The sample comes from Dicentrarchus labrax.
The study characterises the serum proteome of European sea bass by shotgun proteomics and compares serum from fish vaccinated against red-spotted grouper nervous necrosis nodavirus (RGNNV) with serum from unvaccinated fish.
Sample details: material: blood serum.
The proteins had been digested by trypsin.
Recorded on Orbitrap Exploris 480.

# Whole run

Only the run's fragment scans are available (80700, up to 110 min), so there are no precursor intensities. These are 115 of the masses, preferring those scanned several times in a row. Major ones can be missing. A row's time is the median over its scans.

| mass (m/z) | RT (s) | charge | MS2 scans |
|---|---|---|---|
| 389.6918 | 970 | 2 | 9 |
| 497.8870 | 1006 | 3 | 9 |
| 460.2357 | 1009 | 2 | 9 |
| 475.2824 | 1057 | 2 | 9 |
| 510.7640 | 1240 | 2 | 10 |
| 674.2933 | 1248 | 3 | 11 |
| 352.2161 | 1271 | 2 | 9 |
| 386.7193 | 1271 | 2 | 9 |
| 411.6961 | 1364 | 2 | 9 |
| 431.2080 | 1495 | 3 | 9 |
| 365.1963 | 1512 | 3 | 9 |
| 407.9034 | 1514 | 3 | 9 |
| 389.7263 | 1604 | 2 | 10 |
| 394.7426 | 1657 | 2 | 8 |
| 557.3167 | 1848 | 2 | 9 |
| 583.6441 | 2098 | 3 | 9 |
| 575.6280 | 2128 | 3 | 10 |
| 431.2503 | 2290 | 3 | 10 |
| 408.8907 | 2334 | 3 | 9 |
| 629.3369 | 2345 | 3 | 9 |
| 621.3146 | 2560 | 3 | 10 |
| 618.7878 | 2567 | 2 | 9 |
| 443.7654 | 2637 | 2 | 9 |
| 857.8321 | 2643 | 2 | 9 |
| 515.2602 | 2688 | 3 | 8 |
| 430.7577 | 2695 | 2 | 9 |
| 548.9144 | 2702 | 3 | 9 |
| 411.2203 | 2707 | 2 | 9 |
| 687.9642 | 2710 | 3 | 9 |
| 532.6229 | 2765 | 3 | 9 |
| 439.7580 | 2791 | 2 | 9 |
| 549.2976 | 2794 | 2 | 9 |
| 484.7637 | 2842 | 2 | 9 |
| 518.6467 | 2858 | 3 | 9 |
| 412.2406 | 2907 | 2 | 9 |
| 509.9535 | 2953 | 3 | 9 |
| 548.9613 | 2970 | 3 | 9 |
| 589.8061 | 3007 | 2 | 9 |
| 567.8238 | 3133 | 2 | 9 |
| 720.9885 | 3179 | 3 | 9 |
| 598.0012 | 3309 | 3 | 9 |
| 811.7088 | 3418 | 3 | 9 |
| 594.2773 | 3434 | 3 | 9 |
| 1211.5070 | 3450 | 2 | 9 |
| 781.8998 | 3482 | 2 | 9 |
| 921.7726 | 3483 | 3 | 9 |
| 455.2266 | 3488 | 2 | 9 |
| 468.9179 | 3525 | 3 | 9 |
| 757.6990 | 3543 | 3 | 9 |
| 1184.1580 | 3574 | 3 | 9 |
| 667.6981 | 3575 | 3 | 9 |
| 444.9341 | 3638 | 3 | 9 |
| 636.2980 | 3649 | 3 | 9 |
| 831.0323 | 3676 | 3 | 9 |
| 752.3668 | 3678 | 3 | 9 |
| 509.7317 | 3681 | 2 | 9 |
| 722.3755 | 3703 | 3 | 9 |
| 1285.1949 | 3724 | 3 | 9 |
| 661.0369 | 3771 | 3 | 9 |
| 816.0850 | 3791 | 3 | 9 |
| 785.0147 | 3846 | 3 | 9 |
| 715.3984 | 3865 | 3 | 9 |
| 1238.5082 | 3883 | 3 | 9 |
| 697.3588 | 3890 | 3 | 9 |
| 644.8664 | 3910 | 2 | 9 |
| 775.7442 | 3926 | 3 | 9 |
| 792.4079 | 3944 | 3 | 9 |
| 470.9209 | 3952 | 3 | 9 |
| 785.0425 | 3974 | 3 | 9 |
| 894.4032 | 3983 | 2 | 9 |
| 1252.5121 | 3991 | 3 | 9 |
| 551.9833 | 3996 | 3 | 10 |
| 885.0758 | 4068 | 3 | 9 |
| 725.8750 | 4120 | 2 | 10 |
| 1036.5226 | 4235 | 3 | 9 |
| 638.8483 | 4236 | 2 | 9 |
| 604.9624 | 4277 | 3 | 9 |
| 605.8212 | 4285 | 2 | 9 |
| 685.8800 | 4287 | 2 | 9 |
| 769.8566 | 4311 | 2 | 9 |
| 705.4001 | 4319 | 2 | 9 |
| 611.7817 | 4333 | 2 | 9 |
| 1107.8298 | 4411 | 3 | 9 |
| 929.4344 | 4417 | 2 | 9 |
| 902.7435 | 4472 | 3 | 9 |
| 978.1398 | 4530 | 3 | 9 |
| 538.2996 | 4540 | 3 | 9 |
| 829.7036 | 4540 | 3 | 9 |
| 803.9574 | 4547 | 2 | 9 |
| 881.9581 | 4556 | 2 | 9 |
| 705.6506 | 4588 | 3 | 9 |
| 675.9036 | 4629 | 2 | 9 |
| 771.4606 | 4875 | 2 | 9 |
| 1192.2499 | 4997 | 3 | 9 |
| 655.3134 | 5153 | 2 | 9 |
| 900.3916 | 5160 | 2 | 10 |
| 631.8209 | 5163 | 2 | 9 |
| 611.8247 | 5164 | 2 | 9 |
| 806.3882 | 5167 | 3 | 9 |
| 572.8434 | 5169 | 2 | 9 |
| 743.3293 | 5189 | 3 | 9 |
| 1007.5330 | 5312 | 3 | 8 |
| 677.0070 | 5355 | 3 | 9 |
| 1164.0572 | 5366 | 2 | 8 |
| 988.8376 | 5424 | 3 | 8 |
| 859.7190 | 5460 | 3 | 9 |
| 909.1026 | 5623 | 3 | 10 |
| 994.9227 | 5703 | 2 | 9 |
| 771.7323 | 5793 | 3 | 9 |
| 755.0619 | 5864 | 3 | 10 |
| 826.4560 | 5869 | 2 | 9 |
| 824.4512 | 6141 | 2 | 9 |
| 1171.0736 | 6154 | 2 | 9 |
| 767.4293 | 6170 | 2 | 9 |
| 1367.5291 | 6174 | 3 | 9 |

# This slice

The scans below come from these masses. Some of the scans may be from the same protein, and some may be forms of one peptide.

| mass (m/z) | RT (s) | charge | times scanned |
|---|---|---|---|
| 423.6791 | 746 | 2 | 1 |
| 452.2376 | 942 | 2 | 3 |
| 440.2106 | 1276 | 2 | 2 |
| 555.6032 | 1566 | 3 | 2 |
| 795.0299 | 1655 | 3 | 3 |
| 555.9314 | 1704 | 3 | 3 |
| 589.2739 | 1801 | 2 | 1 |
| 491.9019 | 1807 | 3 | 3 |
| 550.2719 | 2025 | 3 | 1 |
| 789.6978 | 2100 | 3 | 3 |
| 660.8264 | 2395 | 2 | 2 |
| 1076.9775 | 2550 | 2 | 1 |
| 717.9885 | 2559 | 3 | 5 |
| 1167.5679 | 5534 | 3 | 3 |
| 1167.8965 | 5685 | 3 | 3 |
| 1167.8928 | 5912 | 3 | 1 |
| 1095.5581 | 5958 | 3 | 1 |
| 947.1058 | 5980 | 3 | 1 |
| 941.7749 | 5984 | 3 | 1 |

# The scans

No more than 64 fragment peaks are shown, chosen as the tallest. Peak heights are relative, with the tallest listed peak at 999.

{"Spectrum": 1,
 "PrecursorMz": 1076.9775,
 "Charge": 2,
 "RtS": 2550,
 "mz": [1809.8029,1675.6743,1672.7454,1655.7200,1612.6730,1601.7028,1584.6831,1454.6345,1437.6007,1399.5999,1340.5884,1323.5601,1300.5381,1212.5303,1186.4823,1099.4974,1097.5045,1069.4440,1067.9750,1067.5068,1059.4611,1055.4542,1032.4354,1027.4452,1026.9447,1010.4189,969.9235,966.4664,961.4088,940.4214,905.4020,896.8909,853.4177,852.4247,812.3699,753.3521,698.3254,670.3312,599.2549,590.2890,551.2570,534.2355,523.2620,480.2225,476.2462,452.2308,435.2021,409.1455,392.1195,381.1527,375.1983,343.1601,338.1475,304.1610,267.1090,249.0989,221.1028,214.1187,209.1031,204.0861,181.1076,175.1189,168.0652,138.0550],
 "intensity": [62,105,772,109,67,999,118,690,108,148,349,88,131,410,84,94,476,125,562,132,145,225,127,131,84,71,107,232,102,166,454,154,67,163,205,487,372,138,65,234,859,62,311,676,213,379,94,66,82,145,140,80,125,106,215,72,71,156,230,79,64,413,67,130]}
Fragment annotation:
| m/z | ion |
|---|---|
| 175.1189 | y1 |
| 304.1610 | y2 |
| 375.1983 | y3 |
| 476.2462 | y4 |
| 590.2890 | y5 |
| 753.3521 | y6 |
| 852.4247 | y7 |
| 966.4664 | y8 |
| 1097.5045 | y9 |
| 1212.5303 | y10 |
| 1340.5884 | y11 |
| 1454.6345 | y12 |
| 1601.7028 | y13 |
| 1672.7454 | y14 |
| 1809.8029 | y15 |
| 905.4020 | y15^2 |
| 969.9235 | y16^2 |
| 1026.9447 | y17^2 |
| 214.1187 | b2 |
| 343.1601 | b3 |
| 480.2225 | b4 |
| 551.2570 | b5 |
| 698.3254 | b6 |
| 812.3699 | b7 |
| 940.4214 | b8 |
| 1055.4542 | b9 |
| 1300.5381 | b11 |
| 1399.5999 | b12 |
| 1323.5601 | y11-NH3 |
| 1437.6007 | y12-NH3 |
| 1584.6831 | y13-NH3 |
| 1655.7200 | y14-NH3 |
| 896.8909 | y15-NH3^2 |
| 961.4088 | y16-NH3^2 |
| 534.2355 | b5-NH3 |
| 523.2620 | a5 |
| 670.3312 | a6 |
| 1067.9750 | parent-NH3^2 |
| 181.1076 | internal HA-CO |
| 209.1031 | internal HA |
| 249.0989 | internal EH-H2O |
| 267.1090 | internal EH |
| 338.1475 | internal EHA |
| 381.1527 | internal NEH |
| 1027.4452 | y17^2 isotope |
Putative IDs:
  VNEHAFNQDMNVYNTAER picked at isotope +1 [0.99]
From: Vitellogenin domain-containing protein (apobb.1, A0A8C4GX89)

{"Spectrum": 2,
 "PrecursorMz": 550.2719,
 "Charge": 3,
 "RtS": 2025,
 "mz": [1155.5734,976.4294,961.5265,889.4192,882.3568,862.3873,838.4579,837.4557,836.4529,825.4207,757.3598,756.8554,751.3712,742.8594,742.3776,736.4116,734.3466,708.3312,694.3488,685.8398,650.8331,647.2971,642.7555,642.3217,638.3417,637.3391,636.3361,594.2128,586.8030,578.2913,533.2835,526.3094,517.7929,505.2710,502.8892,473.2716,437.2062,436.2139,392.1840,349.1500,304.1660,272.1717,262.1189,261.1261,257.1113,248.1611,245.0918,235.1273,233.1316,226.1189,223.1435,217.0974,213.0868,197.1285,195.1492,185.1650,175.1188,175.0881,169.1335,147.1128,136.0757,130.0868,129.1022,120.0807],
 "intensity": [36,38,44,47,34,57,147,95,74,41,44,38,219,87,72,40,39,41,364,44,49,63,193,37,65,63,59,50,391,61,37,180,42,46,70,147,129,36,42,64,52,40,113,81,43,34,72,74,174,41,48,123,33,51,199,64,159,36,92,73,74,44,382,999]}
Fragment annotation:
| m/z | ion |
|---|---|
| 175.1188 | y1 |
| 526.3094 | y4 |
| 586.8030 | y9^2 |
| 650.8331 | y10^2 |
| 694.3488 | y11^2 |
| 751.3712 | y12^2 |
| 262.1189 | b2 |
| 349.1500 | b3 |
| 1155.5734 | y9-NH3 |
| 578.2913 | y9-NH3^2 |
| 642.3217 | y10-NH3^2 |
| 685.8398 | y11-NH3^2 |
| 742.8594 | y12-NH3^2 |
| 245.0918 | b2-NH3 |
| 226.1189 | internal QP |
| 647.2971 | internal PMRFD |
| 120.0807 | imm F |
Putative IDs:
  FNSQPMRFDHTIR [0.99]
From: Vitellogenin domain-containing protein (apobb.1, A0A8C4GX89)

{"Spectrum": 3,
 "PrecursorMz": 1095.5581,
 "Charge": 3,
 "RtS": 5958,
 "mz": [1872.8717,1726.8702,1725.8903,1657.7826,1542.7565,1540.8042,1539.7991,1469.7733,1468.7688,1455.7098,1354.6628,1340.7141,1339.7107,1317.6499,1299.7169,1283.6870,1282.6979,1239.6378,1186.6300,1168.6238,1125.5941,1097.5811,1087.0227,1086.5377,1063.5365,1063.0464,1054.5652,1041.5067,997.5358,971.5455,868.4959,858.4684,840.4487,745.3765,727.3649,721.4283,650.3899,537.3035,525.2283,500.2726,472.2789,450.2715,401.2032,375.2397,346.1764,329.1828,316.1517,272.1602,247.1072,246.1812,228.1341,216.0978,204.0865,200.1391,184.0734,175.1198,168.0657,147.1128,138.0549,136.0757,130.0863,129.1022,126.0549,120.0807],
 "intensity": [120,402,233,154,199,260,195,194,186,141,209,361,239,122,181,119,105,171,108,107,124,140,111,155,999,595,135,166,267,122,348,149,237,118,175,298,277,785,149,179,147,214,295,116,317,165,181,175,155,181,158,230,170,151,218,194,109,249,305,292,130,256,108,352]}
Fragment annotation:
| m/z | ion |
|---|---|
| 147.1128 | y1 |
| 246.1812 | y2 |
| 450.2715 | y4 |
| 537.3035 | y5 |
| 650.3899 | y6 |
| 721.4283 | y7 |
| 868.4959 | y8 |
| 997.5358 | y9 |
| 1125.5941 | y10 |
| 1239.6378 | y11 |
| 1354.6628 | y12 |
| 1455.7098 | y13 |
| 1542.7565 | y14 |
| 1657.7826 | y15 |
| 1872.8717 | y17 |
| 272.1602 | b3 |
| 401.2032 | b4 |
| 500.2726 | b5 |
| 745.3765 | b8 |
| 971.5455 | b10 |
| 1186.6300 | b12 |
| 1299.7169 | b13 |
| 129.1022 | y1-H2O |
| 130.0863 | y1-NH3 |
| 375.2397 | y3-H2O |
| 1041.5067 | y19-NH3^2 |
| 727.3649 | b8-H2O |
| 840.4487 | b9-H2O |
| 1168.6238 | b12-H2O |
| 1282.6979 | b13-NH3 |
| 1725.8903 | b17-NH3 |
| 472.2789 | a5 |
| 200.1391 | internal NI-CO |
| 216.0978 | internal TN |
| 228.1341 | internal NI |
| 316.1517 | internal EVS |
| 329.1828 | internal LTN |
| 120.0807 | imm F |
Putative IDs:
  TGIEVSGTILTNILNTDSTDNQEFAISGFVK [0.99]
From: Vitellogenin domain-containing protein (apobb.1, A0A8C4GX89)

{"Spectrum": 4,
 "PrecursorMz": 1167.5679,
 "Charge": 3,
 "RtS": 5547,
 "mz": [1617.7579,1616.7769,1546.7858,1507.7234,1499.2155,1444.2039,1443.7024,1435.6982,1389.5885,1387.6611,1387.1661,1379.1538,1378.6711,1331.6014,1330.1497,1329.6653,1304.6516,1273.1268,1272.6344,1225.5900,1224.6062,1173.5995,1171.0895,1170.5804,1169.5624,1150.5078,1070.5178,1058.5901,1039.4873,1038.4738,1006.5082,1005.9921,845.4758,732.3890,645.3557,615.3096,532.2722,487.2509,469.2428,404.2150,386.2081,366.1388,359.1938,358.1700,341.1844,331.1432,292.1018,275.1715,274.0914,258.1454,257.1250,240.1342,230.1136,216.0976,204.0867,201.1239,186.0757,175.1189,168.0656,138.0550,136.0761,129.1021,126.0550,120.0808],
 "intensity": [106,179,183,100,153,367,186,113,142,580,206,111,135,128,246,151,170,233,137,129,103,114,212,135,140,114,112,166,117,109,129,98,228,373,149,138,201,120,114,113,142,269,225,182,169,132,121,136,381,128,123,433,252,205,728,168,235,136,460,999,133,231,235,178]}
Fragment annotation:
| m/z | ion |
|---|---|
| 275.1715 | y2 |
| 404.2150 | y3 |
| 532.2722 | y4 |
| 645.3557 | y5 |
| 732.3890 | y6 |
| 845.4758 | y7 |
| 1058.5901 | y9 |
| 1173.5995 | y10 |
| 1304.6516 | y11 |
| 1546.7858 | y13 |
| 1005.9921 | y17^2 |
| 1070.5178 | y18^2 |
| 1170.5804 | y20^2 |
| 1272.6344 | y22^2 |
| 1387.1661 | y24^2 |
| 1443.7024 | y25^2 |
| 1507.7234 | y26^2 |
| 258.1454 | b3 |
| 359.1938 | b4 |
| 487.2509 | b5 |
| 615.3096 | b6 |
| 129.1021 | y1-H2O |
| 386.2081 | y3-H2O |
| 1499.2155 | y26-NH3^2 |
| 240.1342 | b3-H2O |
| 341.1844 | b4-H2O |
| 469.2428 | b5-H2O |
| 358.1700 | internal TQQ |
| 120.0808 | imm F |
| 1171.0895 | y20^2 isotope |
| 1273.1268 | y22^2 isotope |
| 1387.6611 | y24^2 isotope |
| 1444.2039 | y25^2 isotope |
Putative IDs:
  ASVTQQLDNGFSLETTFDNKMDNVLSLQEQK [0.99]
From: Vitellogenin domain-containing protein (apobb.1, A0A8C4GX89)

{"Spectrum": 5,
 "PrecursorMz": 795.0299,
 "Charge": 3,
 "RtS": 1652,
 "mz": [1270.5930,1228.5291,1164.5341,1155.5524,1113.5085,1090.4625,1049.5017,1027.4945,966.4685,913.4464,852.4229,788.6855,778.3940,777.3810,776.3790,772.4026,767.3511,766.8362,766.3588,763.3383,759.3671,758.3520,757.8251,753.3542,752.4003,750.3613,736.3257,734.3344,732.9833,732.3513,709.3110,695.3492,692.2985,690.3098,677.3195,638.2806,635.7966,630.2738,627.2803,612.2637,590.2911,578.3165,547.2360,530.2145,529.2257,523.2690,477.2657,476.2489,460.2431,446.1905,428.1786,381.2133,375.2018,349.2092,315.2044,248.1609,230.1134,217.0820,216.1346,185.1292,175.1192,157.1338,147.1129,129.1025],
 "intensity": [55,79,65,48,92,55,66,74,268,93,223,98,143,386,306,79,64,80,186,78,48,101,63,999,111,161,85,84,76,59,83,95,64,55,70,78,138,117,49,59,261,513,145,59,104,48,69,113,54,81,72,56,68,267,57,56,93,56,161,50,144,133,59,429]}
Fragment annotation:
| m/z | ion |
|---|---|
| 175.1192 | y1 |
| 375.2018 | y3 |
| 476.2489 | y4 |
| 590.2911 | y5 |
| 753.3542 | y6 |
| 852.4229 | y7 |
| 966.4685 | y8 |
| 1113.5085 | y9 |
| 1228.5291 | y10 |
| 216.1346 | b2 |
| 315.2044 | b3 |
| 695.3492 | b6 |
| 913.4464 | b8 |
| 1027.4945 | b9 |
| 1155.5524 | b10 |
| 1270.5930 | b11 |
| 635.7966 | b11^2 |
| 709.3110 | b12^2 |
| 230.1134 | y4-NH3^2 |
| 736.3257 | y6-NH3 |
| 1049.5017 | y9-CH4SO |
| 1164.5341 | y10-CH4SO |
| 627.2803 | b11-NH3^2 |
| 757.8251 | b13-NH3^2 |
Putative IDs:
  SKVNEHAFNQDM(ox)NVYNTAER [0.99]
From: Vitellogenin domain-containing protein (apobb.1, A0A8C4GX89)

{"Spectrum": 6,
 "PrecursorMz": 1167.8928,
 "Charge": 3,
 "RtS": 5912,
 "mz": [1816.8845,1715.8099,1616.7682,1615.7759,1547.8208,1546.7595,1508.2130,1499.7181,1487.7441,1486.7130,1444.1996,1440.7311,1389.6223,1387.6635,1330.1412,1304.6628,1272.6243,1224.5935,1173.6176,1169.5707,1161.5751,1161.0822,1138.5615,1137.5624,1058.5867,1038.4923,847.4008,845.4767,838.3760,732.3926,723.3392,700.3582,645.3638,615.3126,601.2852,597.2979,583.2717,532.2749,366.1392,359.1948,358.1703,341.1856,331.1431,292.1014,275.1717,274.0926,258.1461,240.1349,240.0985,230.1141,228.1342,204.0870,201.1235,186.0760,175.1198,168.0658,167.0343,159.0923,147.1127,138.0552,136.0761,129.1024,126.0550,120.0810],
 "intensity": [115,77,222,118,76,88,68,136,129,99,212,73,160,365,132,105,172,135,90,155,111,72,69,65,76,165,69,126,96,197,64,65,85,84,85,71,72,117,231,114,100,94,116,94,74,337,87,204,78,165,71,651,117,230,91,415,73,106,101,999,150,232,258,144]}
Against scan 4, this peptide measures about 0.97 Da heavier. Shared peaks include scan 4's y4, y5, y6, y7, y9, y10, y11 and y22^2. Moved by the same mass, divided by the ion's charge: scan 4's y24^2 to 1387.6635, y25^2 to 1444.1996, y26^2 to 1508.2130.
Fragment annotation:
| m/z | ion |
|---|---|
| 147.1127 | y1 |
| 275.1717 | y2 |
| 532.2749 | y4 |
| 645.3638 | y5 |
| 732.3926 | y6 |
| 845.4767 | y7 |
| 1058.5867 | y9 |
| 1173.6176 | y10 |
| 1304.6628 | y11 |
| 1272.6243 | y22^2 |
| 1330.1412 | y23^2 |
| 1387.6635 | y24^2 |
| 1444.1996 | y25^2 |
| 1508.2130 | y26^2 |
| 1715.8099 | y30^2 |
| 258.1461 | b3 |
| 359.1948 | b4 |
| 615.3126 | b6 |
| 129.1024 | y1-H2O |
| 1161.5751 | y20-H2O^2 |
| 1499.7181 | y26-NH3^2 |
| 240.1349 | b3-H2O |
| 341.1856 | b4-H2O |
| 597.2979 | b6-H2O |
| 120.0810 | imm F |
Putative IDs:
  ASVTQQLDN(deam)GFSLETTFDNKMDNVLSLQEQK [0.95]
From: Vitellogenin domain-containing protein (apobb.1, A0A8C4GX89)

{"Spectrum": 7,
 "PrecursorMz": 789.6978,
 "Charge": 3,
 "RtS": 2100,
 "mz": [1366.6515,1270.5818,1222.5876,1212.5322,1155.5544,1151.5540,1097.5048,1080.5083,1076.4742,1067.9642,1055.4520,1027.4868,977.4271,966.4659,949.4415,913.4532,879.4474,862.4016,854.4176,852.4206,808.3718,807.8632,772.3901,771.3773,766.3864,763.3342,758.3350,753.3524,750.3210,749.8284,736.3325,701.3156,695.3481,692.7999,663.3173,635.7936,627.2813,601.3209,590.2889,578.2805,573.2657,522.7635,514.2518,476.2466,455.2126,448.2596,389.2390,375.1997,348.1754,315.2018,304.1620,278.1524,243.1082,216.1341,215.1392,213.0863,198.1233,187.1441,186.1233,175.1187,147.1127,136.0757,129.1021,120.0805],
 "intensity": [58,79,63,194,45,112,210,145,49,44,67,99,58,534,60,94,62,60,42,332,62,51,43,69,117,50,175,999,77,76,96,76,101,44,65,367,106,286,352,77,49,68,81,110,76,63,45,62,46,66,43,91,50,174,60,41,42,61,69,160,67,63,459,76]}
Compared with scan 5, this peptide measures about 16.00 Da lighter. Recurring here: that scan's b11^2, y1, y3, y4, y5, y6, y7 and y8. Shifted by that mass, divided by the ion's charge: scan 5's b12^2 to 701.3156, y9 to 1097.5048, y10 to 1212.5322.
Fragment annotation:
| m/z | ion |
|---|---|
| 175.1187 | y1 |
| 304.1620 | y2 |
| 375.1997 | y3 |
| 476.2466 | y4 |
| 590.2889 | y5 |
| 753.3524 | y6 |
| 852.4206 | y7 |
| 966.4659 | y8 |
| 1097.5048 | y9 |
| 1212.5322 | y10 |
| 1076.4742 | y18^2 |
| 216.1341 | b2 |
| 315.2018 | b3 |
| 695.3481 | b6 |
| 348.1754 | b6^2 |
| 766.3864 | b7 |
| 913.4532 | b8 |
| 1027.4868 | b9 |
| 514.2518 | b9^2 |
| 1155.5544 | b10 |
| 578.2805 | b10^2 |
| 1270.5818 | b11 |
| 635.7936 | b11^2 |
| 701.3156 | b12^2 |
| 758.3350 | b13^2 |
| 807.8632 | b14^2 |
| 573.2657 | y5-NH3 |
| 736.3325 | y6-NH3 |
| 949.4415 | y8-NH3 |
| 1067.9642 | y18-NH3^2 |
| 198.1233 | b2-H2O |
| 627.2813 | b11-NH3^2 |
| 692.7999 | b12-NH3^2 |
| 749.8284 | b13-NH3^2 |
| 243.1082 | internal NQ |
| 120.0805 | imm F |
| 136.0757 | imm Y |
| 808.3718 | b14^2 isotope |
Putative IDs:
  SKVNEHAFNQDMNVYNTAER [0.99]
From: Vitellogenin domain-containing protein (apobb.1, A0A8C4GX89)

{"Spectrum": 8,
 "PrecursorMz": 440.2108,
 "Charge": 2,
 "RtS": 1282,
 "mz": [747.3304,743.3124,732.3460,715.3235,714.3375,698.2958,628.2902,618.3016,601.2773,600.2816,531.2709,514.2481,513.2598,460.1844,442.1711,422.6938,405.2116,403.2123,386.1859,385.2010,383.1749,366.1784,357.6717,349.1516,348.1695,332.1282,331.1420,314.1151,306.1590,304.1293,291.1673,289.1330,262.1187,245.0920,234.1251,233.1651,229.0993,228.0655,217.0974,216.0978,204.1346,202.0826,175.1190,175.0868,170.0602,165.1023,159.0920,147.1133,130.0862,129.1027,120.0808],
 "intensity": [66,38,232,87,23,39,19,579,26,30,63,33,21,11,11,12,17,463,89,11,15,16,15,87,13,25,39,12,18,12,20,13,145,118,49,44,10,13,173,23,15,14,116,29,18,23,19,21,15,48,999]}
Compared with scan 2, this peptide measures about 769.39 Da lighter. Recurring here: scan 2's b2, b3 and y1.
Fragment annotation:
| m/z | ion |
|---|---|
| 175.1190 | y1 |
| 306.1590 | y2 |
| 403.2123 | y3 |
| 531.2709 | y4 |
| 618.3016 | y5 |
| 732.3460 | y6 |
| 262.1187 | b2 |
| 349.1516 | b3 |
| 289.1330 | y2-NH3 |
| 385.2010 | y3-H2O |
| 386.1859 | y3-NH3 |
| 513.2598 | y4-H2O |
| 514.2481 | y4-NH3 |
| 601.2773 | y5-NH3 |
| 714.3375 | y6-H2O |
| 715.3235 | y6-NH3 |
| 357.6717 | y6-H2O^2 |
| 245.0920 | b2-NH3 |
| 331.1420 | b3-H2O |
| 332.1282 | b3-NH3 |
| 460.1844 | b4-NH3 |
| 234.1251 | a2 |
| 202.0826 | internal NS |
| 216.0978 | internal SQ |
| 229.0993 | internal PM |
| 120.0808 | imm F |
Putative IDs:
  FNSQPMR [0.99]
From: Vitellogenin domain-containing protein (apobb.1, A0A8C4GX89)

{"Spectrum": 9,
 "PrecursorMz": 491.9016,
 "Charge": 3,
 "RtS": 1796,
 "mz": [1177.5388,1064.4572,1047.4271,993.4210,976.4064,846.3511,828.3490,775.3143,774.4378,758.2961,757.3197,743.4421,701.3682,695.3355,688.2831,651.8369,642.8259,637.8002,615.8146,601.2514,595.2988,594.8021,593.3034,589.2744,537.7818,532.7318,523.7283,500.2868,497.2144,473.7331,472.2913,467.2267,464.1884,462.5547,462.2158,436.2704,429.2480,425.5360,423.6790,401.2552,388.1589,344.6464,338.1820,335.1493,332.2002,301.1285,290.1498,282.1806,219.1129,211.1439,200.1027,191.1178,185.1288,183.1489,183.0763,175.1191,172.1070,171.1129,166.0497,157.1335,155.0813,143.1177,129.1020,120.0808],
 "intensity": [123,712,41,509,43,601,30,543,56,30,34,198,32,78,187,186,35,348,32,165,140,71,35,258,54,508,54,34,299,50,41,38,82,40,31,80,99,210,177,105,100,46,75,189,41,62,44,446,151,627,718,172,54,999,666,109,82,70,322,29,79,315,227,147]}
Fragment annotation:
| m/z | ion |
|---|---|
| 175.1191 | y1 |
| 335.1493 | y2 |
| 464.1884 | y3 |
| 601.2514 | y4 |
| 301.1285 | y4^2 |
| 688.2831 | y5 |
| 344.6464 | y5^2 |
| 775.3143 | y6 |
| 388.1589 | y6^2 |
| 846.3511 | y7 |
| 423.6790 | y7^2 |
| 993.4210 | y8 |
| 497.2144 | y8^2 |
| 1064.4572 | y9 |
| 532.7318 | y9^2 |
| 1177.5388 | y10 |
| 589.2744 | y10^2 |
| 637.8002 | y11^2 |
| 425.5360 | y11^3 |
| 200.1027 | b2 |
| 1047.4271 | y9-NH3 |
| 523.7283 | y9-H2O^2 |
| 183.0763 | b2-NH3 |
| 172.1070 | a2 |
| 157.1335 | internal LA-CO |
| 183.1489 | internal PL-CO |
| 185.1288 | internal LA |
| 191.1178 | internal AF-CO |
| 211.1439 | internal PL |
| 219.1129 | internal AF |
| 282.1806 | internal PLA |
| 290.1498 | internal AFA |
| 429.2480 | internal PLAF |
| 500.2868 | internal PLAFA |
| 120.0808 | imm F |
Putative IDs:
  AQPLAFASSHEC(cam)R [0.99]
From: Vitellogenin domain-containing protein (apobb.1, A0A8C4GX89)

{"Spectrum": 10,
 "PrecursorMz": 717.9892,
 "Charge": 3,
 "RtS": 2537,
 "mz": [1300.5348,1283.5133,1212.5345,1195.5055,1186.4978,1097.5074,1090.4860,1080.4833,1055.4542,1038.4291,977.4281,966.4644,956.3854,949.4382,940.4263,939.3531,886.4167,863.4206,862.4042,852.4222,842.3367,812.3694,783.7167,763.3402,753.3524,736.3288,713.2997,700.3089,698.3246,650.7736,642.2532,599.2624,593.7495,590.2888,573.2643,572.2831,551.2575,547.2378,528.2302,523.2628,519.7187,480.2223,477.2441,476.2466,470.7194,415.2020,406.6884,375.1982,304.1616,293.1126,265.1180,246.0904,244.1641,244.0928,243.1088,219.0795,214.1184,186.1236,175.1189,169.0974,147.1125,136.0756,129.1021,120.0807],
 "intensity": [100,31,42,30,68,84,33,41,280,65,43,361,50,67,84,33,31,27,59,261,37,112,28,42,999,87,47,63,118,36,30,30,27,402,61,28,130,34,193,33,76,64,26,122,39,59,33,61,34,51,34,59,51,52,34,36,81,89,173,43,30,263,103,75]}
Relative to scan 7, this peptide measures about 215.13 Da lighter. Shared peaks include that scan's y3, y4, y5, y6, y7, y8, y9 and y10. Moved by the same mass, divided by the ion's charge: scan 7's b6 to 480.2223 (b4 here), b7 to 551.2575 (b5 here), b8 to 698.3246 (b6 here), b9 to 812.3694 (b7 here), b9^2 to 406.6884 (b7^2 here).
Fragment annotation:
| m/z | ion |
|---|---|
| 175.1189 | y1 |
| 304.1616 | y2 |
| 375.1982 | y3 |
| 476.2466 | y4 |
| 590.2888 | y5 |
| 753.3524 | y6 |
| 852.4222 | y7 |
| 966.4644 | y8 |
| 1097.5074 | y9 |
| 1212.5345 | y10 |
| 214.1184 | b2 |
| 480.2223 | b4 |
| 551.2575 | b5 |
| 698.3246 | b6 |
| 812.3694 | b7 |
| 406.6884 | b7^2 |
| 940.4263 | b8 |
| 470.7194 | b8^2 |
| 1055.4542 | b9 |
| 528.2302 | b9^2 |
| 1186.4978 | b10 |
| 593.7495 | b10^2 |
| 1300.5348 | b11 |
| 650.7736 | b11^2 |
| 700.3089 | b12^2 |
| 572.2831 | y5-H2O |
| 573.2643 | y5-NH3 |
| 736.3288 | y6-NH3 |
| 949.4382 | y8-NH3 |
| 1080.4833 | y9-NH3 |
| 1195.5055 | y10-NH3 |
| 1038.4291 | b9-NH3 |
| 519.7187 | b9-NH3^2 |
| 1283.5133 | b11-NH3 |
| 642.2532 | b11-NH3^2 |
| 186.1236 | a2 |
| 523.2628 | a5 |
| 243.1088 | internal NQ |
| 244.0928 | internal NE |
| 246.0904 | internal MN |
| 120.0807 | imm F |
| 136.0756 | imm Y |
Putative IDs:
  VNEHAFNQDMNVYNTAER [0.99]
From: Vitellogenin domain-containing protein (apobb.1, A0A8C4GX89)

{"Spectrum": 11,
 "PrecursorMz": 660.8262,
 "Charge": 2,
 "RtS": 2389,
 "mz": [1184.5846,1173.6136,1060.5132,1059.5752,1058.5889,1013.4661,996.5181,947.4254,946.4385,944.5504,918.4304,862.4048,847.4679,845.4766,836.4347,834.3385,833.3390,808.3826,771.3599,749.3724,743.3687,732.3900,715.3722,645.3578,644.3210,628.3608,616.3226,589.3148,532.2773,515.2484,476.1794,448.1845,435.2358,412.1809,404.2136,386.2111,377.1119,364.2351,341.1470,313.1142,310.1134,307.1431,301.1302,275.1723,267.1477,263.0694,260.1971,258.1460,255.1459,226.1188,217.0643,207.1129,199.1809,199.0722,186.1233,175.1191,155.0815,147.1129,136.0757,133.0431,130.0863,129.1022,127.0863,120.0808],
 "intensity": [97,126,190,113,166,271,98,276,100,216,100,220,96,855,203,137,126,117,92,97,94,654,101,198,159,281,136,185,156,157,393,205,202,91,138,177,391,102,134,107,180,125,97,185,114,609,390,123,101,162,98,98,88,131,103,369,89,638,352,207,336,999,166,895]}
Relative to scan 4, this peptide measures about 2180.04 Da lighter. Shared peaks include that scan's y2, y3, y4, y5, y6, y7, y9 and y10.
Fragment annotation:
| m/z | ion |
|---|---|
| 147.1129 | y1 |
| 275.1723 | y2 |
| 404.2136 | y3 |
| 532.2773 | y4 |
| 645.3578 | y5 |
| 732.3900 | y6 |
| 845.4766 | y7 |
| 944.5504 | y8 |
| 1058.5889 | y9 |
| 1173.6136 | y10 |
| 263.0694 | b2 |
| 377.1119 | b3 |
| 476.1794 | b4 |
| 129.1022 | y1-H2O |
| 130.0863 | y1-NH3 |
| 258.1460 | y2-NH3 |
| 386.2111 | y3-H2O |
| 515.2484 | y4-NH3 |
| 715.3722 | y6-NH3 |
| 199.0722 | b2-CH4SO |
| 313.1142 | b3-CH4SO |
| 412.1809 | b4-CH4SO |
| 771.3599 | b7-H2O |
| 448.1845 | a4 |
Putative IDs:
  M(ox)DNVLSLQEQK [0.99]
From: Vitellogenin domain-containing protein (apobb.1, A0A8C4GX89)

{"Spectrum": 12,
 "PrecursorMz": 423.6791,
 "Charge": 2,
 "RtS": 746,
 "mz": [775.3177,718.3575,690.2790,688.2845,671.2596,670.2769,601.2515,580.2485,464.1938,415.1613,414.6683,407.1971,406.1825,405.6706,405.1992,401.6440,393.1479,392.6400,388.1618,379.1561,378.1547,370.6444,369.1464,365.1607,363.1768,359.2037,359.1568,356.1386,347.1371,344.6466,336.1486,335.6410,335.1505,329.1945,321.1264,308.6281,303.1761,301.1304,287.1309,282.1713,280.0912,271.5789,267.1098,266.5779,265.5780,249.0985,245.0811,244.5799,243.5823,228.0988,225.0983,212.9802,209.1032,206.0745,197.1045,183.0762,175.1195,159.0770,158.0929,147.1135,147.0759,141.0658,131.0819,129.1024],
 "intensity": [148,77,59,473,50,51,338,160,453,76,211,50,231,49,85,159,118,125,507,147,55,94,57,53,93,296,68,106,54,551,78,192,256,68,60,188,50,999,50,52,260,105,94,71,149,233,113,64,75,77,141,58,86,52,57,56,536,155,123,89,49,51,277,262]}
Compared with scan 9, the neutral mass is about 627.34 Da lighter. Recurring here: scan 9's y2, y3, y4, y4^2, y5, y5^2, y6 and y6^2.
Fragment annotation:
| m/z | ion |
|---|---|
| 175.1195 | y1 |
| 335.1505 | y2 |
| 464.1938 | y3 |
| 601.2515 | y4 |
| 301.1304 | y4^2 |
| 688.2845 | y5 |
| 344.6466 | y5^2 |
| 775.3177 | y6 |
| 388.1618 | y6^2 |
| 159.0770 | b2 |
| 158.0929 | y1-NH3 |
| 670.2769 | y5-H2O |
| 671.2596 | y5-NH3 |
| 335.6410 | y5-H2O^2 |
| 379.1561 | y6-H2O^2 |
| 141.0658 | b2-H2O |
| 228.0988 | b3-H2O |
| 365.1607 | b4-H2O |
| 131.0819 | a2 |
| 197.1045 | internal SH-CO |
| 225.0983 | internal SH |
| 249.0985 | internal HE-H2O |
| 267.1098 | internal HE |
Putative IDs:
  ASSHEC(cam)R [0.99]
From: Vitellogenin domain-containing protein (apobb.1, A0A8C4GX89)

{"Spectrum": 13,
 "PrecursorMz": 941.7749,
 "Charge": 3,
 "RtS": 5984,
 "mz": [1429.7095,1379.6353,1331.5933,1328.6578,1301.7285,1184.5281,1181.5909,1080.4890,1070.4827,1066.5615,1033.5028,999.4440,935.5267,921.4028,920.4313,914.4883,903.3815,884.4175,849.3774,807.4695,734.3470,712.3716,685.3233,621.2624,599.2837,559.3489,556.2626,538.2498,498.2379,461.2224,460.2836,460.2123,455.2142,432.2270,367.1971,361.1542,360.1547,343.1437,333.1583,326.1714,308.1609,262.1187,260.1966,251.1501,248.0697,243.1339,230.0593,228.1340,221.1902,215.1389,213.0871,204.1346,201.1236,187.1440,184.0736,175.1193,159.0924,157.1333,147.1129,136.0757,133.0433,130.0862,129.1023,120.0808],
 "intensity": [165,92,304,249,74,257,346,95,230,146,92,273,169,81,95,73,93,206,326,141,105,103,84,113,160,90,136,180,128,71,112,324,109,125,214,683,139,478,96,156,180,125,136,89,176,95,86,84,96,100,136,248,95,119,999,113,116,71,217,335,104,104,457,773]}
Fragment annotation:
| m/z | ion |
|---|---|
| 147.1129 | y1 |
| 204.1346 | y2 |
| 367.1971 | y3 |
| 498.2379 | y4 |
| 599.2837 | y5 |
| 712.3716 | y6 |
| 884.4175 | y8 |
| 999.4440 | y9 |
| 1070.4827 | y10 |
| 1184.5281 | y11 |
| 1331.5933 | y12 |
| 248.0697 | b2 |
| 361.1542 | b3 |
| 1080.4890 | b9 |
| 1379.6353 | b12 |
| 129.1023 | y1-H2O |
| 130.0862 | y1-NH3 |
| 920.4313 | y17-H2O^2 |
| 230.0593 | b2-H2O |
| 343.1437 | b3-H2O |
| 133.0433 | a1 |
| 333.1583 | a3 |
| 187.1440 | internal LT-CO |
| 201.1236 | internal SI |
| 215.1389 | internal LT |
| 228.1340 | internal NL |
| 262.1187 | internal FN |
| 360.1547 | internal PFD |
| 621.2624 | internal PFDFN |
| 734.3470 | internal PFDFNL |
| 120.0808 | imm F |
| 136.0757 | imm Y |
Putative IDs:
  C(cam)SIVPFDFNLDAIFNADGDLTMYGK [0.99]
From: Vitellogenin domain-containing protein (apobb.1, A0A8C4GX89)

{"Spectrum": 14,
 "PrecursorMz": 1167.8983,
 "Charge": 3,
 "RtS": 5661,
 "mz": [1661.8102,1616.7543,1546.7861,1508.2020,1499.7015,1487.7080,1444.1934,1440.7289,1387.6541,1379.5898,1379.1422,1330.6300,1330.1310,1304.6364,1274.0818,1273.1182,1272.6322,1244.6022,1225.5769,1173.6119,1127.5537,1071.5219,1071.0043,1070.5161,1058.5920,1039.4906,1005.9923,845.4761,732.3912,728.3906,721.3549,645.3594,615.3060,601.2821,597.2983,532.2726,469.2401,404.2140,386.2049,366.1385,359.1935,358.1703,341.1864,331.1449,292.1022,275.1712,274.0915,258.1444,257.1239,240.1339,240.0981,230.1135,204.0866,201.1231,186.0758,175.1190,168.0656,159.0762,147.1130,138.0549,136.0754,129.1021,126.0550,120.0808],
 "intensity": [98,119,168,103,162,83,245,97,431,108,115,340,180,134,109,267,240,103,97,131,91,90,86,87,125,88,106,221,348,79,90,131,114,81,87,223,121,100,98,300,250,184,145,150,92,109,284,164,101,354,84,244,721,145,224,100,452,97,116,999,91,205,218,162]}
Fragment annotation:
| m/z | ion |
|---|---|
| 147.1130 | y1 |
| 275.1712 | y2 |
| 404.2140 | y3 |
| 532.2726 | y4 |
| 645.3594 | y5 |
| 732.3912 | y6 |
| 845.4761 | y7 |
| 1058.5920 | y9 |
| 1173.6119 | y10 |
| 1304.6364 | y11 |
| 1546.7861 | y13 |
| 1661.8102 | y14 |
| 1005.9923 | y17^2 |
| 1070.5161 | y18^2 |
| 1272.6322 | y22^2 |
| 1330.1310 | y23^2 |
| 1387.6541 | y24^2 |
| 1444.1934 | y25^2 |
| 1508.2020 | y26^2 |
| 159.0762 | b2 |
| 258.1444 | b3 |
| 359.1935 | b4 |
| 615.3060 | b6 |
| 728.3906 | b7 |
| 129.1021 | y1-H2O |
| 386.2049 | y3-H2O |
| 1379.1422 | y24-NH3^2 |
| 1499.7015 | y26-NH3^2 |
| 240.1339 | b3-H2O |
| 341.1864 | b4-H2O |
| 469.2401 | b5-H2O |
| 597.2983 | b6-H2O |
| 201.1231 | internal VT |
| 230.1135 | internal TQ |
| 257.1239 | internal QQ |
| 358.1703 | internal TQQ |
| 120.0808 | imm F |
| 1330.6300 | y23^2 isotope |
Putative IDs:
  ASVTQQLDN(deam)GFSLETTFDNKMDNVLSLQEQK [0.30]
  anything else [0.70]
From: Vitellogenin domain-containing protein (apobb.1, A0A8C4GX89), if the peptide is right

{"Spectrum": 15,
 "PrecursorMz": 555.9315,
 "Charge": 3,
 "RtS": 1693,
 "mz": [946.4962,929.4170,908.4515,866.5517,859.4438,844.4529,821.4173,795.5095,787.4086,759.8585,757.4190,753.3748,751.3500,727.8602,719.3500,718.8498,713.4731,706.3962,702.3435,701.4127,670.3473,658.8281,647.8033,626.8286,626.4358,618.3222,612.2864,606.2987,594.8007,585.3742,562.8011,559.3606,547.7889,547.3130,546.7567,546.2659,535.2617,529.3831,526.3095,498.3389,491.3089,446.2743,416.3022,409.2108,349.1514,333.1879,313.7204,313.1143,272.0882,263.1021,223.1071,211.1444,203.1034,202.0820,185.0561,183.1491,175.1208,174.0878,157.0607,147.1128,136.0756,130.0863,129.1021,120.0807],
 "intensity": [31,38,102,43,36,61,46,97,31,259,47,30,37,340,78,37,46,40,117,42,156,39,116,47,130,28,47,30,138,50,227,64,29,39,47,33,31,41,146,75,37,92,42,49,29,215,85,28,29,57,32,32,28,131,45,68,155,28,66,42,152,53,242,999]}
Against scan 2, this peptide measures about 16.98 Da heavier. Recurring here: scan 2's y1 and y4. Moved by the same mass, divided by the ion's charge: that scan's y12^2 to 759.8585.
Fragment annotation:
| m/z | ion |
|---|---|
| 175.1208 | y1 |
| 526.3095 | y4 |
| 594.8007 | y9^2 |
| 658.8281 | y10^2 |
| 702.3435 | y11^2 |
| 759.8585 | y12^2 |
| 263.1021 | b2 |
| 562.8011 | y9-CH4SO^2 |
| 626.8286 | y10-CH4SO^2 |
| 670.3473 | y11-CH4SO^2 |
| 727.8602 | y12-CH4SO^2 |
| 751.3500 | y12-NH3^2 |
| 120.0807 | imm F |
Putative IDs:
  FN(deam)SQPM(ox)RFDHTIR [0.98]
From: Vitellogenin domain-containing protein (apobb.1, A0A8C4GX89)

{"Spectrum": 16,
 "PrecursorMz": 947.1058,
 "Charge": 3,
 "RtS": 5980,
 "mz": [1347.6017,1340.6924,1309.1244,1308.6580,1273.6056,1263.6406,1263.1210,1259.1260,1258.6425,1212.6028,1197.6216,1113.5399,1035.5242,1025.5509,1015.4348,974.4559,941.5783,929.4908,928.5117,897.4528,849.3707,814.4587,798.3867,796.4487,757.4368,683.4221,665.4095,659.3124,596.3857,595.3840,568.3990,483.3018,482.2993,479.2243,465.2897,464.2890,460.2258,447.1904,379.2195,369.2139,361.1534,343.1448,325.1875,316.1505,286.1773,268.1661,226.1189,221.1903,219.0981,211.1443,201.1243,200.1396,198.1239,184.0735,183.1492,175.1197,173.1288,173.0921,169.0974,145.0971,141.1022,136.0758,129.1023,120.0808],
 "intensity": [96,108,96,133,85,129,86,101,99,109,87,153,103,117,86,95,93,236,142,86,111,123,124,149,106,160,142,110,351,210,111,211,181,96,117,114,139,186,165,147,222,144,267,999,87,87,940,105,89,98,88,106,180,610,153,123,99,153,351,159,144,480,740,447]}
Compared with scan 13, this peptide measures about 15.99 Da heavier. Recurring here: that scan's b3. Shifted by that mass: scan 13's y9 to 1015.4348, y12 to 1347.6017.
Fragment annotation:
| m/z | ion |
|---|---|
| 1015.4348 | y9 |
| 1347.6017 | y12 |
| 361.1534 | b3 |
| 460.2258 | b4 |
| 129.1023 | y1-H2O |
| 343.1448 | b3-H2O |
| 120.0808 | imm F |
| 136.0758 | imm Y |
Putative IDs:
  C(cam)SIVPFDFNLDAIFNADGDLTM(ox)YGK [0.60]
  anything else [0.40]
From: Vitellogenin domain-containing protein (apobb.1, A0A8C4GX89), if the peptide is right

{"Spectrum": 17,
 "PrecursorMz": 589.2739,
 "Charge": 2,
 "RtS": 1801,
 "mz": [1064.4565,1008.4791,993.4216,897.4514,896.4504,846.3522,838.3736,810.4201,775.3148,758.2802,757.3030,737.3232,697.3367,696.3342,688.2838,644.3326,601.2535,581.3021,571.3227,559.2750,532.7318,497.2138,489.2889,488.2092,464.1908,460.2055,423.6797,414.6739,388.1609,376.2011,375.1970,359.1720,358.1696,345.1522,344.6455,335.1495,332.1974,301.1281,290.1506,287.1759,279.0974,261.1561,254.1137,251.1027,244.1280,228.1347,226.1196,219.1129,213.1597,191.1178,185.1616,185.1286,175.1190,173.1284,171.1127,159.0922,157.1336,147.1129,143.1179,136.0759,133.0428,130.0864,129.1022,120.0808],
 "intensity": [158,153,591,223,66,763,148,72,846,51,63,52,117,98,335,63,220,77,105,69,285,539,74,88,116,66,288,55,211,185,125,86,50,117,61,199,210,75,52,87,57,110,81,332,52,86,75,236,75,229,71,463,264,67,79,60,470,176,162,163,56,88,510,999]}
Compared with scan 9, this peptide measures about 296.15 Da lighter. Shared peaks include scan 9's y6, y6^2, y7, y7^2, y8, y8^2, y9 and y9^2.
Fragment annotation:
| m/z | ion |
|---|---|
| 175.1190 | y1 |
| 335.1495 | y2 |
| 464.1908 | y3 |
| 601.2535 | y4 |
| 688.2838 | y5 |
| 344.6455 | y5^2 |
| 775.3148 | y6 |
| 388.1609 | y6^2 |
| 846.3522 | y7 |
| 423.6797 | y7^2 |
| 993.4216 | y8 |
| 497.2138 | y8^2 |
| 1064.4565 | y9 |
| 532.7318 | y9^2 |
| 185.1286 | b2 |
| 332.1974 | b3 |
| 757.3030 | y6-H2O |
| 414.6739 | y7-H2O^2 |
| 488.2092 | y8-H2O^2 |
| 157.1336 | a2 |
| 191.1178 | internal AF-CO |
| 219.1129 | internal AF |
| 290.1506 | internal AFA |
| 120.0808 | imm F |
| 133.0428 | imm C(cam) |
Putative IDs:
  LAFASSHEC(cam)R [0.99]
From: Vitellogenin domain-containing protein (apobb.1, A0A8C4GX89)

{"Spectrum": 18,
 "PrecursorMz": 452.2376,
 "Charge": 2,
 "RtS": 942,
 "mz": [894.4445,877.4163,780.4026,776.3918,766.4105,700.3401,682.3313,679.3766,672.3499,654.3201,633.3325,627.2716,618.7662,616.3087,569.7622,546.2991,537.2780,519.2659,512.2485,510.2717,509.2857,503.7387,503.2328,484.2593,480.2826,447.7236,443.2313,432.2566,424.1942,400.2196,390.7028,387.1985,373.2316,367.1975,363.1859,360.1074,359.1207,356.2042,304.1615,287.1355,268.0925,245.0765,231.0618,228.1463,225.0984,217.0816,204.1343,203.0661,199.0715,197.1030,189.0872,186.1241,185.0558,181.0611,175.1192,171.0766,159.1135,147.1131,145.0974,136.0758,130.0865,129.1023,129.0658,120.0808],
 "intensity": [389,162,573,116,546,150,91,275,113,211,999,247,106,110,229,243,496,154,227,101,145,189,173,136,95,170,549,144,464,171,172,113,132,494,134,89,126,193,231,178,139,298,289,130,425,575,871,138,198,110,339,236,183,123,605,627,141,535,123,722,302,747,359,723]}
Fragment annotation:
| m/z | ion |
|---|---|
| 147.1131 | y1 |
| 204.1343 | y2 |
| 367.1975 | y3 |
| 480.2826 | y4 |
| 679.3766 | y6 |
| 766.4105 | y7 |
| 225.0984 | b2 |
| 424.1942 | b4 |
| 537.2780 | b5 |
| 700.3401 | b6 |
| 129.1023 | y1-H2O |
| 130.0865 | y1-NH3 |
| 186.1241 | y2-H2O |
| 519.2659 | b5-H2O |
| 682.3313 | b6-H2O |
| 197.1030 | a2 |
| 509.2857 | a5 |
| 672.3499 | a6 |
| 443.2313 | parent-H2O^2 |
| 287.1355 | internal SAQ |
| 400.2196 | internal SAQL |
| 136.0758 | imm Y |
Putative IDs:
  HSAQLYGK [0.99]
From: Vitellogenin domain-containing protein (apobb.1, A0A8C4GX89)

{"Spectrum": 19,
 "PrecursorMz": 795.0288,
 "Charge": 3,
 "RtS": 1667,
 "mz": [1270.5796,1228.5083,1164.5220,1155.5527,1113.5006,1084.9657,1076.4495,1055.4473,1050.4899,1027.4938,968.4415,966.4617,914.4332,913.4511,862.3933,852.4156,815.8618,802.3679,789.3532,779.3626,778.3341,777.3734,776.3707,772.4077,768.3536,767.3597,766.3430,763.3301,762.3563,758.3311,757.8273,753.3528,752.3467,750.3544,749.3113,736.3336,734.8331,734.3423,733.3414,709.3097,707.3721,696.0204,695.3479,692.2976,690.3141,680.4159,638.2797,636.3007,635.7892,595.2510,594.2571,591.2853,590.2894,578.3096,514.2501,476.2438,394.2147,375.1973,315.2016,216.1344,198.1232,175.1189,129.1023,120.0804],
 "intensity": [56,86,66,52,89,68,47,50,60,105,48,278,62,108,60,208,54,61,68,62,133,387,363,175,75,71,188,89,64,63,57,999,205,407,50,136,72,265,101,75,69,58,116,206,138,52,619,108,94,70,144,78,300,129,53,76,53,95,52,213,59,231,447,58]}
The same precursor as scan 5 and at about the same time. Recurring here: scan 5's y3, y4, y5, y6, y7, y8, y9 and y10.
Fragment annotation:
| m/z | ion |
|---|---|
| 175.1189 | y1 |
| 375.1973 | y3 |
| 476.2438 | y4 |
| 590.2894 | y5 |
| 753.3528 | y6 |
| 852.4156 | y7 |
| 966.4617 | y8 |
| 1113.5006 | y9 |
| 1228.5083 | y10 |
| 216.1344 | b2 |
| 315.2016 | b3 |
| 695.3479 | b6 |
| 913.4511 | b8 |
| 1027.4938 | b9 |
| 514.2501 | b9^2 |
| 1155.5527 | b10 |
| 1270.5796 | b11 |
| 635.7892 | b11^2 |
| 709.3097 | b12^2 |
| 815.8618 | b14^2 |
| 736.3336 | y6-NH3 |
| 1164.5220 | y10-CH4SO |
| 198.1232 | b2-H2O |
| 757.8273 | b13-NH3^2 |
| 789.3532 | parent-NH3^3 |
| 120.0804 | imm F |
| 758.3311 | b13-NH3^2 isotope |
Putative IDs:
  SKVNEHAFNQDM(ox)NVYNTAER [0.99]
From: Vitellogenin domain-containing protein (apobb.1, A0A8C4GX89)

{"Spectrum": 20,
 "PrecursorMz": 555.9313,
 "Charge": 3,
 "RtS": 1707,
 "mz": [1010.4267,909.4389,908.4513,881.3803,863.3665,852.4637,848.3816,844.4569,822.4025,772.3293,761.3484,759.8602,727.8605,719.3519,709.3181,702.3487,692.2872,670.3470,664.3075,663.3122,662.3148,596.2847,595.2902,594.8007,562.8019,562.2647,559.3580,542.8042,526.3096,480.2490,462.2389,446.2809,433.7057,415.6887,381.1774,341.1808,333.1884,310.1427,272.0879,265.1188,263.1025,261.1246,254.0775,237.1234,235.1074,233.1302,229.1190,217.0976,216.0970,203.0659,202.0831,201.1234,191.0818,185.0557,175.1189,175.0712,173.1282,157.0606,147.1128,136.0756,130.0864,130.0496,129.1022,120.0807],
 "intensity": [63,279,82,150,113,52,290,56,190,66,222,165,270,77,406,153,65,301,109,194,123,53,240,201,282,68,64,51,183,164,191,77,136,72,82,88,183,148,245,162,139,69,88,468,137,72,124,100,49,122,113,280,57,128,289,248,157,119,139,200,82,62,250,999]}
Same precursor as scan 15 and at about the same time. Recurring here: that scan's b2, y1, y4, y9^2, y11^2 and y12^2.
Fragment annotation:
| m/z | ion |
|---|---|
| 175.1189 | y1 |
| 526.3096 | y4 |
| 594.8007 | y9^2 |
| 702.3487 | y11^2 |
| 759.8602 | y12^2 |
| 263.1025 | b2 |
| 562.8019 | y9-CH4SO^2 |
| 670.3470 | y11-CH4SO^2 |
| 727.8605 | y12-CH4SO^2 |
| 235.1074 | a2 |
| 120.0807 | imm F |
Putative IDs:
  FN(deam)SQPM(ox)RFDHTIR [0.70]
  anything else [0.30]
From: Vitellogenin domain-containing protein (apobb.1, A0A8C4GX89), if the peptide is right

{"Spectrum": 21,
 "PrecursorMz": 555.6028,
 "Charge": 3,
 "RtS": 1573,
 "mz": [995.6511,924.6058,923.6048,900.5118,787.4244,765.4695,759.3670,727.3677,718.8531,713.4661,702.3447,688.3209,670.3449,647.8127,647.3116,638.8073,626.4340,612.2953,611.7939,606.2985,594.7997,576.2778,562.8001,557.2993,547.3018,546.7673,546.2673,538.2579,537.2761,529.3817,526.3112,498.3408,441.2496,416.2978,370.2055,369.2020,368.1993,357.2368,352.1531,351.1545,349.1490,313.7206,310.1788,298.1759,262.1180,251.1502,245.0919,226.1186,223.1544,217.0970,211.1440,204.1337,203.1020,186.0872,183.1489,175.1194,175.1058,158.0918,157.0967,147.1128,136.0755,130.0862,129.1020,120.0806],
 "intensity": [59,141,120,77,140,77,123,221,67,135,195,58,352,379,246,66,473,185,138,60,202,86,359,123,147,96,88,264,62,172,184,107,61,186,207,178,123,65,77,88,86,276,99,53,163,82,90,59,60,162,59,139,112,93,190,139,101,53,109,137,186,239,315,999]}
Compared with scan 15, the neutral mass is about 0.99 Da lighter. The peaks in common include that scan's y1, y4, y9^2 and y11^2. Shifted by that mass, divided by the ion's charge: that scan's b2 to 262.1180, y12^2 to 759.3670.
Fragment annotation:
| m/z | ion |
|---|---|
| 175.1194 | y1 |
| 526.3112 | y4 |
| 546.2673 | y8^2 |
| 594.7997 | y9^2 |
| 702.3447 | y11^2 |
| 759.3670 | y12^2 |
| 262.1180 | b2 |
| 349.1490 | b3 |
| 158.0918 | y1-NH3 |
| 562.8001 | y9-CH4SO^2 |
| 670.3449 | y11-CH4SO^2 |
| 727.3677 | y12-CH4SO^2 |
| 245.0919 | b2-NH3 |
| 120.0806 | imm F |
| 546.7673 | y8^2 isotope |
Putative IDs:
  FNSQPM(ox)RFDHTIR [0.99]
From: Vitellogenin domain-containing protein (apobb.1, A0A8C4GX89)

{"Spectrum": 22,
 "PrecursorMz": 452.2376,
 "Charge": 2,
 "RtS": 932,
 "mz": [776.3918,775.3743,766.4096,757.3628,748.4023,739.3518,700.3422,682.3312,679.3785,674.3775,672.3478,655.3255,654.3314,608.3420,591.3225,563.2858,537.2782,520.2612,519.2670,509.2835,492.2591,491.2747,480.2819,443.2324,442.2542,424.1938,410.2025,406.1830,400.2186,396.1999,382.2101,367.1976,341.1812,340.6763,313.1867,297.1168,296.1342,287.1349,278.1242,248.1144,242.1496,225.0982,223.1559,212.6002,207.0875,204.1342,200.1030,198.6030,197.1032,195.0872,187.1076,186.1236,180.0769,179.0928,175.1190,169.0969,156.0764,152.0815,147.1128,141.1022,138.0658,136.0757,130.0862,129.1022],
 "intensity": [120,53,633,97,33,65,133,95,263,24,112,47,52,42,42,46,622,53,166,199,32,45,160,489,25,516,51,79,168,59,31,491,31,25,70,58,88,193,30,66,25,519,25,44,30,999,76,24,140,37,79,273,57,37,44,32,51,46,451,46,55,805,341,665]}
The same precursor as scan 18 and at about the same time. Shared peaks include scan 18's b5, b6, y1, y2, y3, y4, y6 and y7.
Fragment annotation:
| m/z | ion |
|---|---|
| 147.1128 | y1 |
| 204.1342 | y2 |
| 367.1976 | y3 |
| 480.2819 | y4 |
| 608.3420 | y5 |
| 679.3785 | y6 |
| 766.4096 | y7 |
| 225.0982 | b2 |
| 296.1342 | b3 |
| 424.1938 | b4 |
| 212.6002 | b4^2 |
| 537.2782 | b5 |
| 700.3422 | b6 |
| 757.3628 | b7 |
| 129.1022 | y1-H2O |
| 130.0862 | y1-NH3 |
| 186.1236 | y2-H2O |
| 187.1076 | y2-NH3 |
| 748.4023 | y7-H2O |
| 207.0875 | b2-H2O |
| 278.1242 | b3-H2O |
| 406.1830 | b4-H2O |
| 519.2670 | b5-H2O |
| 682.3312 | b6-H2O |
| 739.3518 | b7-H2O |
| 197.1032 | a2 |
| 396.1999 | a4 |
| 509.2835 | a5 |
| 672.3478 | a6 |
| 443.2324 | parent-H2O^2 |
| 200.1030 | internal AQ |
| 242.1496 | internal QL |
| 287.1349 | internal SAQ |
| 313.1867 | internal AQL |
| 400.2186 | internal SAQL |
| 136.0757 | imm Y |
Putative IDs:
  HSAQLYGK [0.99]
From: Vitellogenin domain-containing protein (apobb.1, A0A8C4GX89)

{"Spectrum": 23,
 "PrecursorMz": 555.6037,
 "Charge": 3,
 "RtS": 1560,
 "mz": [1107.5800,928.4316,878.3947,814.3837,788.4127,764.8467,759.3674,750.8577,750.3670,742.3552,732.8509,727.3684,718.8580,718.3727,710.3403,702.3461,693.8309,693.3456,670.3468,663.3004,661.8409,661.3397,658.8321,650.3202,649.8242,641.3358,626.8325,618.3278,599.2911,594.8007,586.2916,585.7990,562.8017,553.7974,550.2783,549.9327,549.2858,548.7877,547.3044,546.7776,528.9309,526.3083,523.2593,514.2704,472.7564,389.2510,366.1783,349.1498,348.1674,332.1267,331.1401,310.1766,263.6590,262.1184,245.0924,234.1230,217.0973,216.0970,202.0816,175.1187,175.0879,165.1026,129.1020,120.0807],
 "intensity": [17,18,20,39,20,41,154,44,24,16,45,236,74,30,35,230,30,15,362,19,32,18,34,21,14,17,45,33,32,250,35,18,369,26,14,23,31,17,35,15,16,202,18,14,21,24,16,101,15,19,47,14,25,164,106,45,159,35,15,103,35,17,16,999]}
Same precursor as scan 21 and at about the same time. Shared peaks include that scan's b2, b3, y1, y4, y9^2, y11^2 and y12^2.
Fragment annotation:
| m/z | ion |
|---|---|
| 175.1187 | y1 |
| 389.2510 | y3 |
| 526.3083 | y4 |
| 263.6590 | y4^2 |
| 641.3358 | y5 |
| 472.7564 | y7^2 |
| 594.8007 | y9^2 |
| 658.8321 | y10^2 |
| 702.3461 | y11^2 |
| 759.3674 | y12^2 |
| 262.1184 | b2 |
| 349.1498 | b3 |
| 562.8017 | y9-CH4SO^2 |
| 585.7990 | y9-H2O^2 |
| 586.2916 | y9-NH3^2 |
| 626.8325 | y10-CH4SO^2 |
| 649.8242 | y10-H2O^2 |
| 650.3202 | y10-NH3^2 |
| 670.3468 | y11-CH4SO^2 |
| 693.3456 | y11-H2O^2 |
| 693.8309 | y11-NH3^2 |
| 727.3684 | y12-CH4SO^2 |
| 750.3670 | y12-H2O^2 |
| 750.8577 | y12-NH3^2 |
| 245.0924 | b2-NH3 |
| 331.1401 | b3-H2O |
| 332.1267 | b3-NH3 |
| 234.1230 | a2 |
| 549.9327 | parent-NH3^3 |
| 202.0816 | internal NS |
| 216.0970 | internal SQ |
| 120.0807 | imm F |
Putative IDs:
  FNSQPM(ox)RFDHTIR [0.99]
From: Vitellogenin domain-containing protein (apobb.1, A0A8C4GX89)

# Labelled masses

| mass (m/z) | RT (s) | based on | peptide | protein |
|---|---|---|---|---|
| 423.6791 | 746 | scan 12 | ASSHEC(cam)R | apobb.1 |
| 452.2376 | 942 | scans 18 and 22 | HSAQLYGK | apobb.1 |
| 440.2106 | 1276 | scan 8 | FNSQPMR | apobb.1 |
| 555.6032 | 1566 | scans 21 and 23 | FNSQPM(ox)RFDHTIR | apobb.1 |
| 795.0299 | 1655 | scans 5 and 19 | SKVNEHAFNQDM(ox)NVYNTAER | apobb.1 |
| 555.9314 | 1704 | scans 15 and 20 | FN(deam)SQPM(ox)RFDHTIR | apobb.1 |
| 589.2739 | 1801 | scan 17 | LAFASSHEC(cam)R | apobb.1 |
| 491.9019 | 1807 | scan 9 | AQPLAFASSHEC(cam)R | apobb.1 |
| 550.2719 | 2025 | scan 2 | FNSQPMRFDHTIR | apobb.1 |
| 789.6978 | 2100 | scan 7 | SKVNEHAFNQDMNVYNTAER | apobb.1 |
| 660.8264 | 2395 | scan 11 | M(ox)DNVLSLQEQK | apobb.1 |
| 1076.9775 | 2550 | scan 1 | VNEHAFNQDMNVYNTAER picked at isotope +1 | apobb.1 |
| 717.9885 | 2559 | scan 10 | VNEHAFNQDMNVYNTAER | apobb.1 |
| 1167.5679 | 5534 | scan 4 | ASVTQQLDNGFSLETTFDNKMDNVLSLQEQK | apobb.1 |
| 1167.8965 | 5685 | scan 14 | ASVTQQLDN(deam)GFSLETTFDNKMDNVLSLQEQK (only a guess) | apobb.1, if the peptide is right |
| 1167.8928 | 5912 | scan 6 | ASVTQQLDN(deam)GFSLETTFDNKMDNVLSLQEQK | apobb.1 |
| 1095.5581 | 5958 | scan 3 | TGIEVSGTILTNILNTDSTDNQEFAISGFVK | apobb.1 |
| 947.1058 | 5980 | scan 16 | C(cam)SIVPFDFNLDAIFNADGDLTM(ox)YGK (uncertain) | apobb.1, if the peptide is right |
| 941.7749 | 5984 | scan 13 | C(cam)SIVPFDFNLDAIFNADGDLTMYGK | apobb.1 |

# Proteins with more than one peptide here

- Scans 1, 2, 3, 4, 5, 6, 7, 8, 9, 10, 11, 12, 13, 15, 17, 18, 19, 21, 22 and 23: 12 peptides of Vitellogenin domain-containing protein (apobb.1, A0A8C4GX89). These scans cover residues 1779-1824, 1829-1872 and 1879-1929 of its 3807 residues. Scans 14, 16 and 20 may belong here too.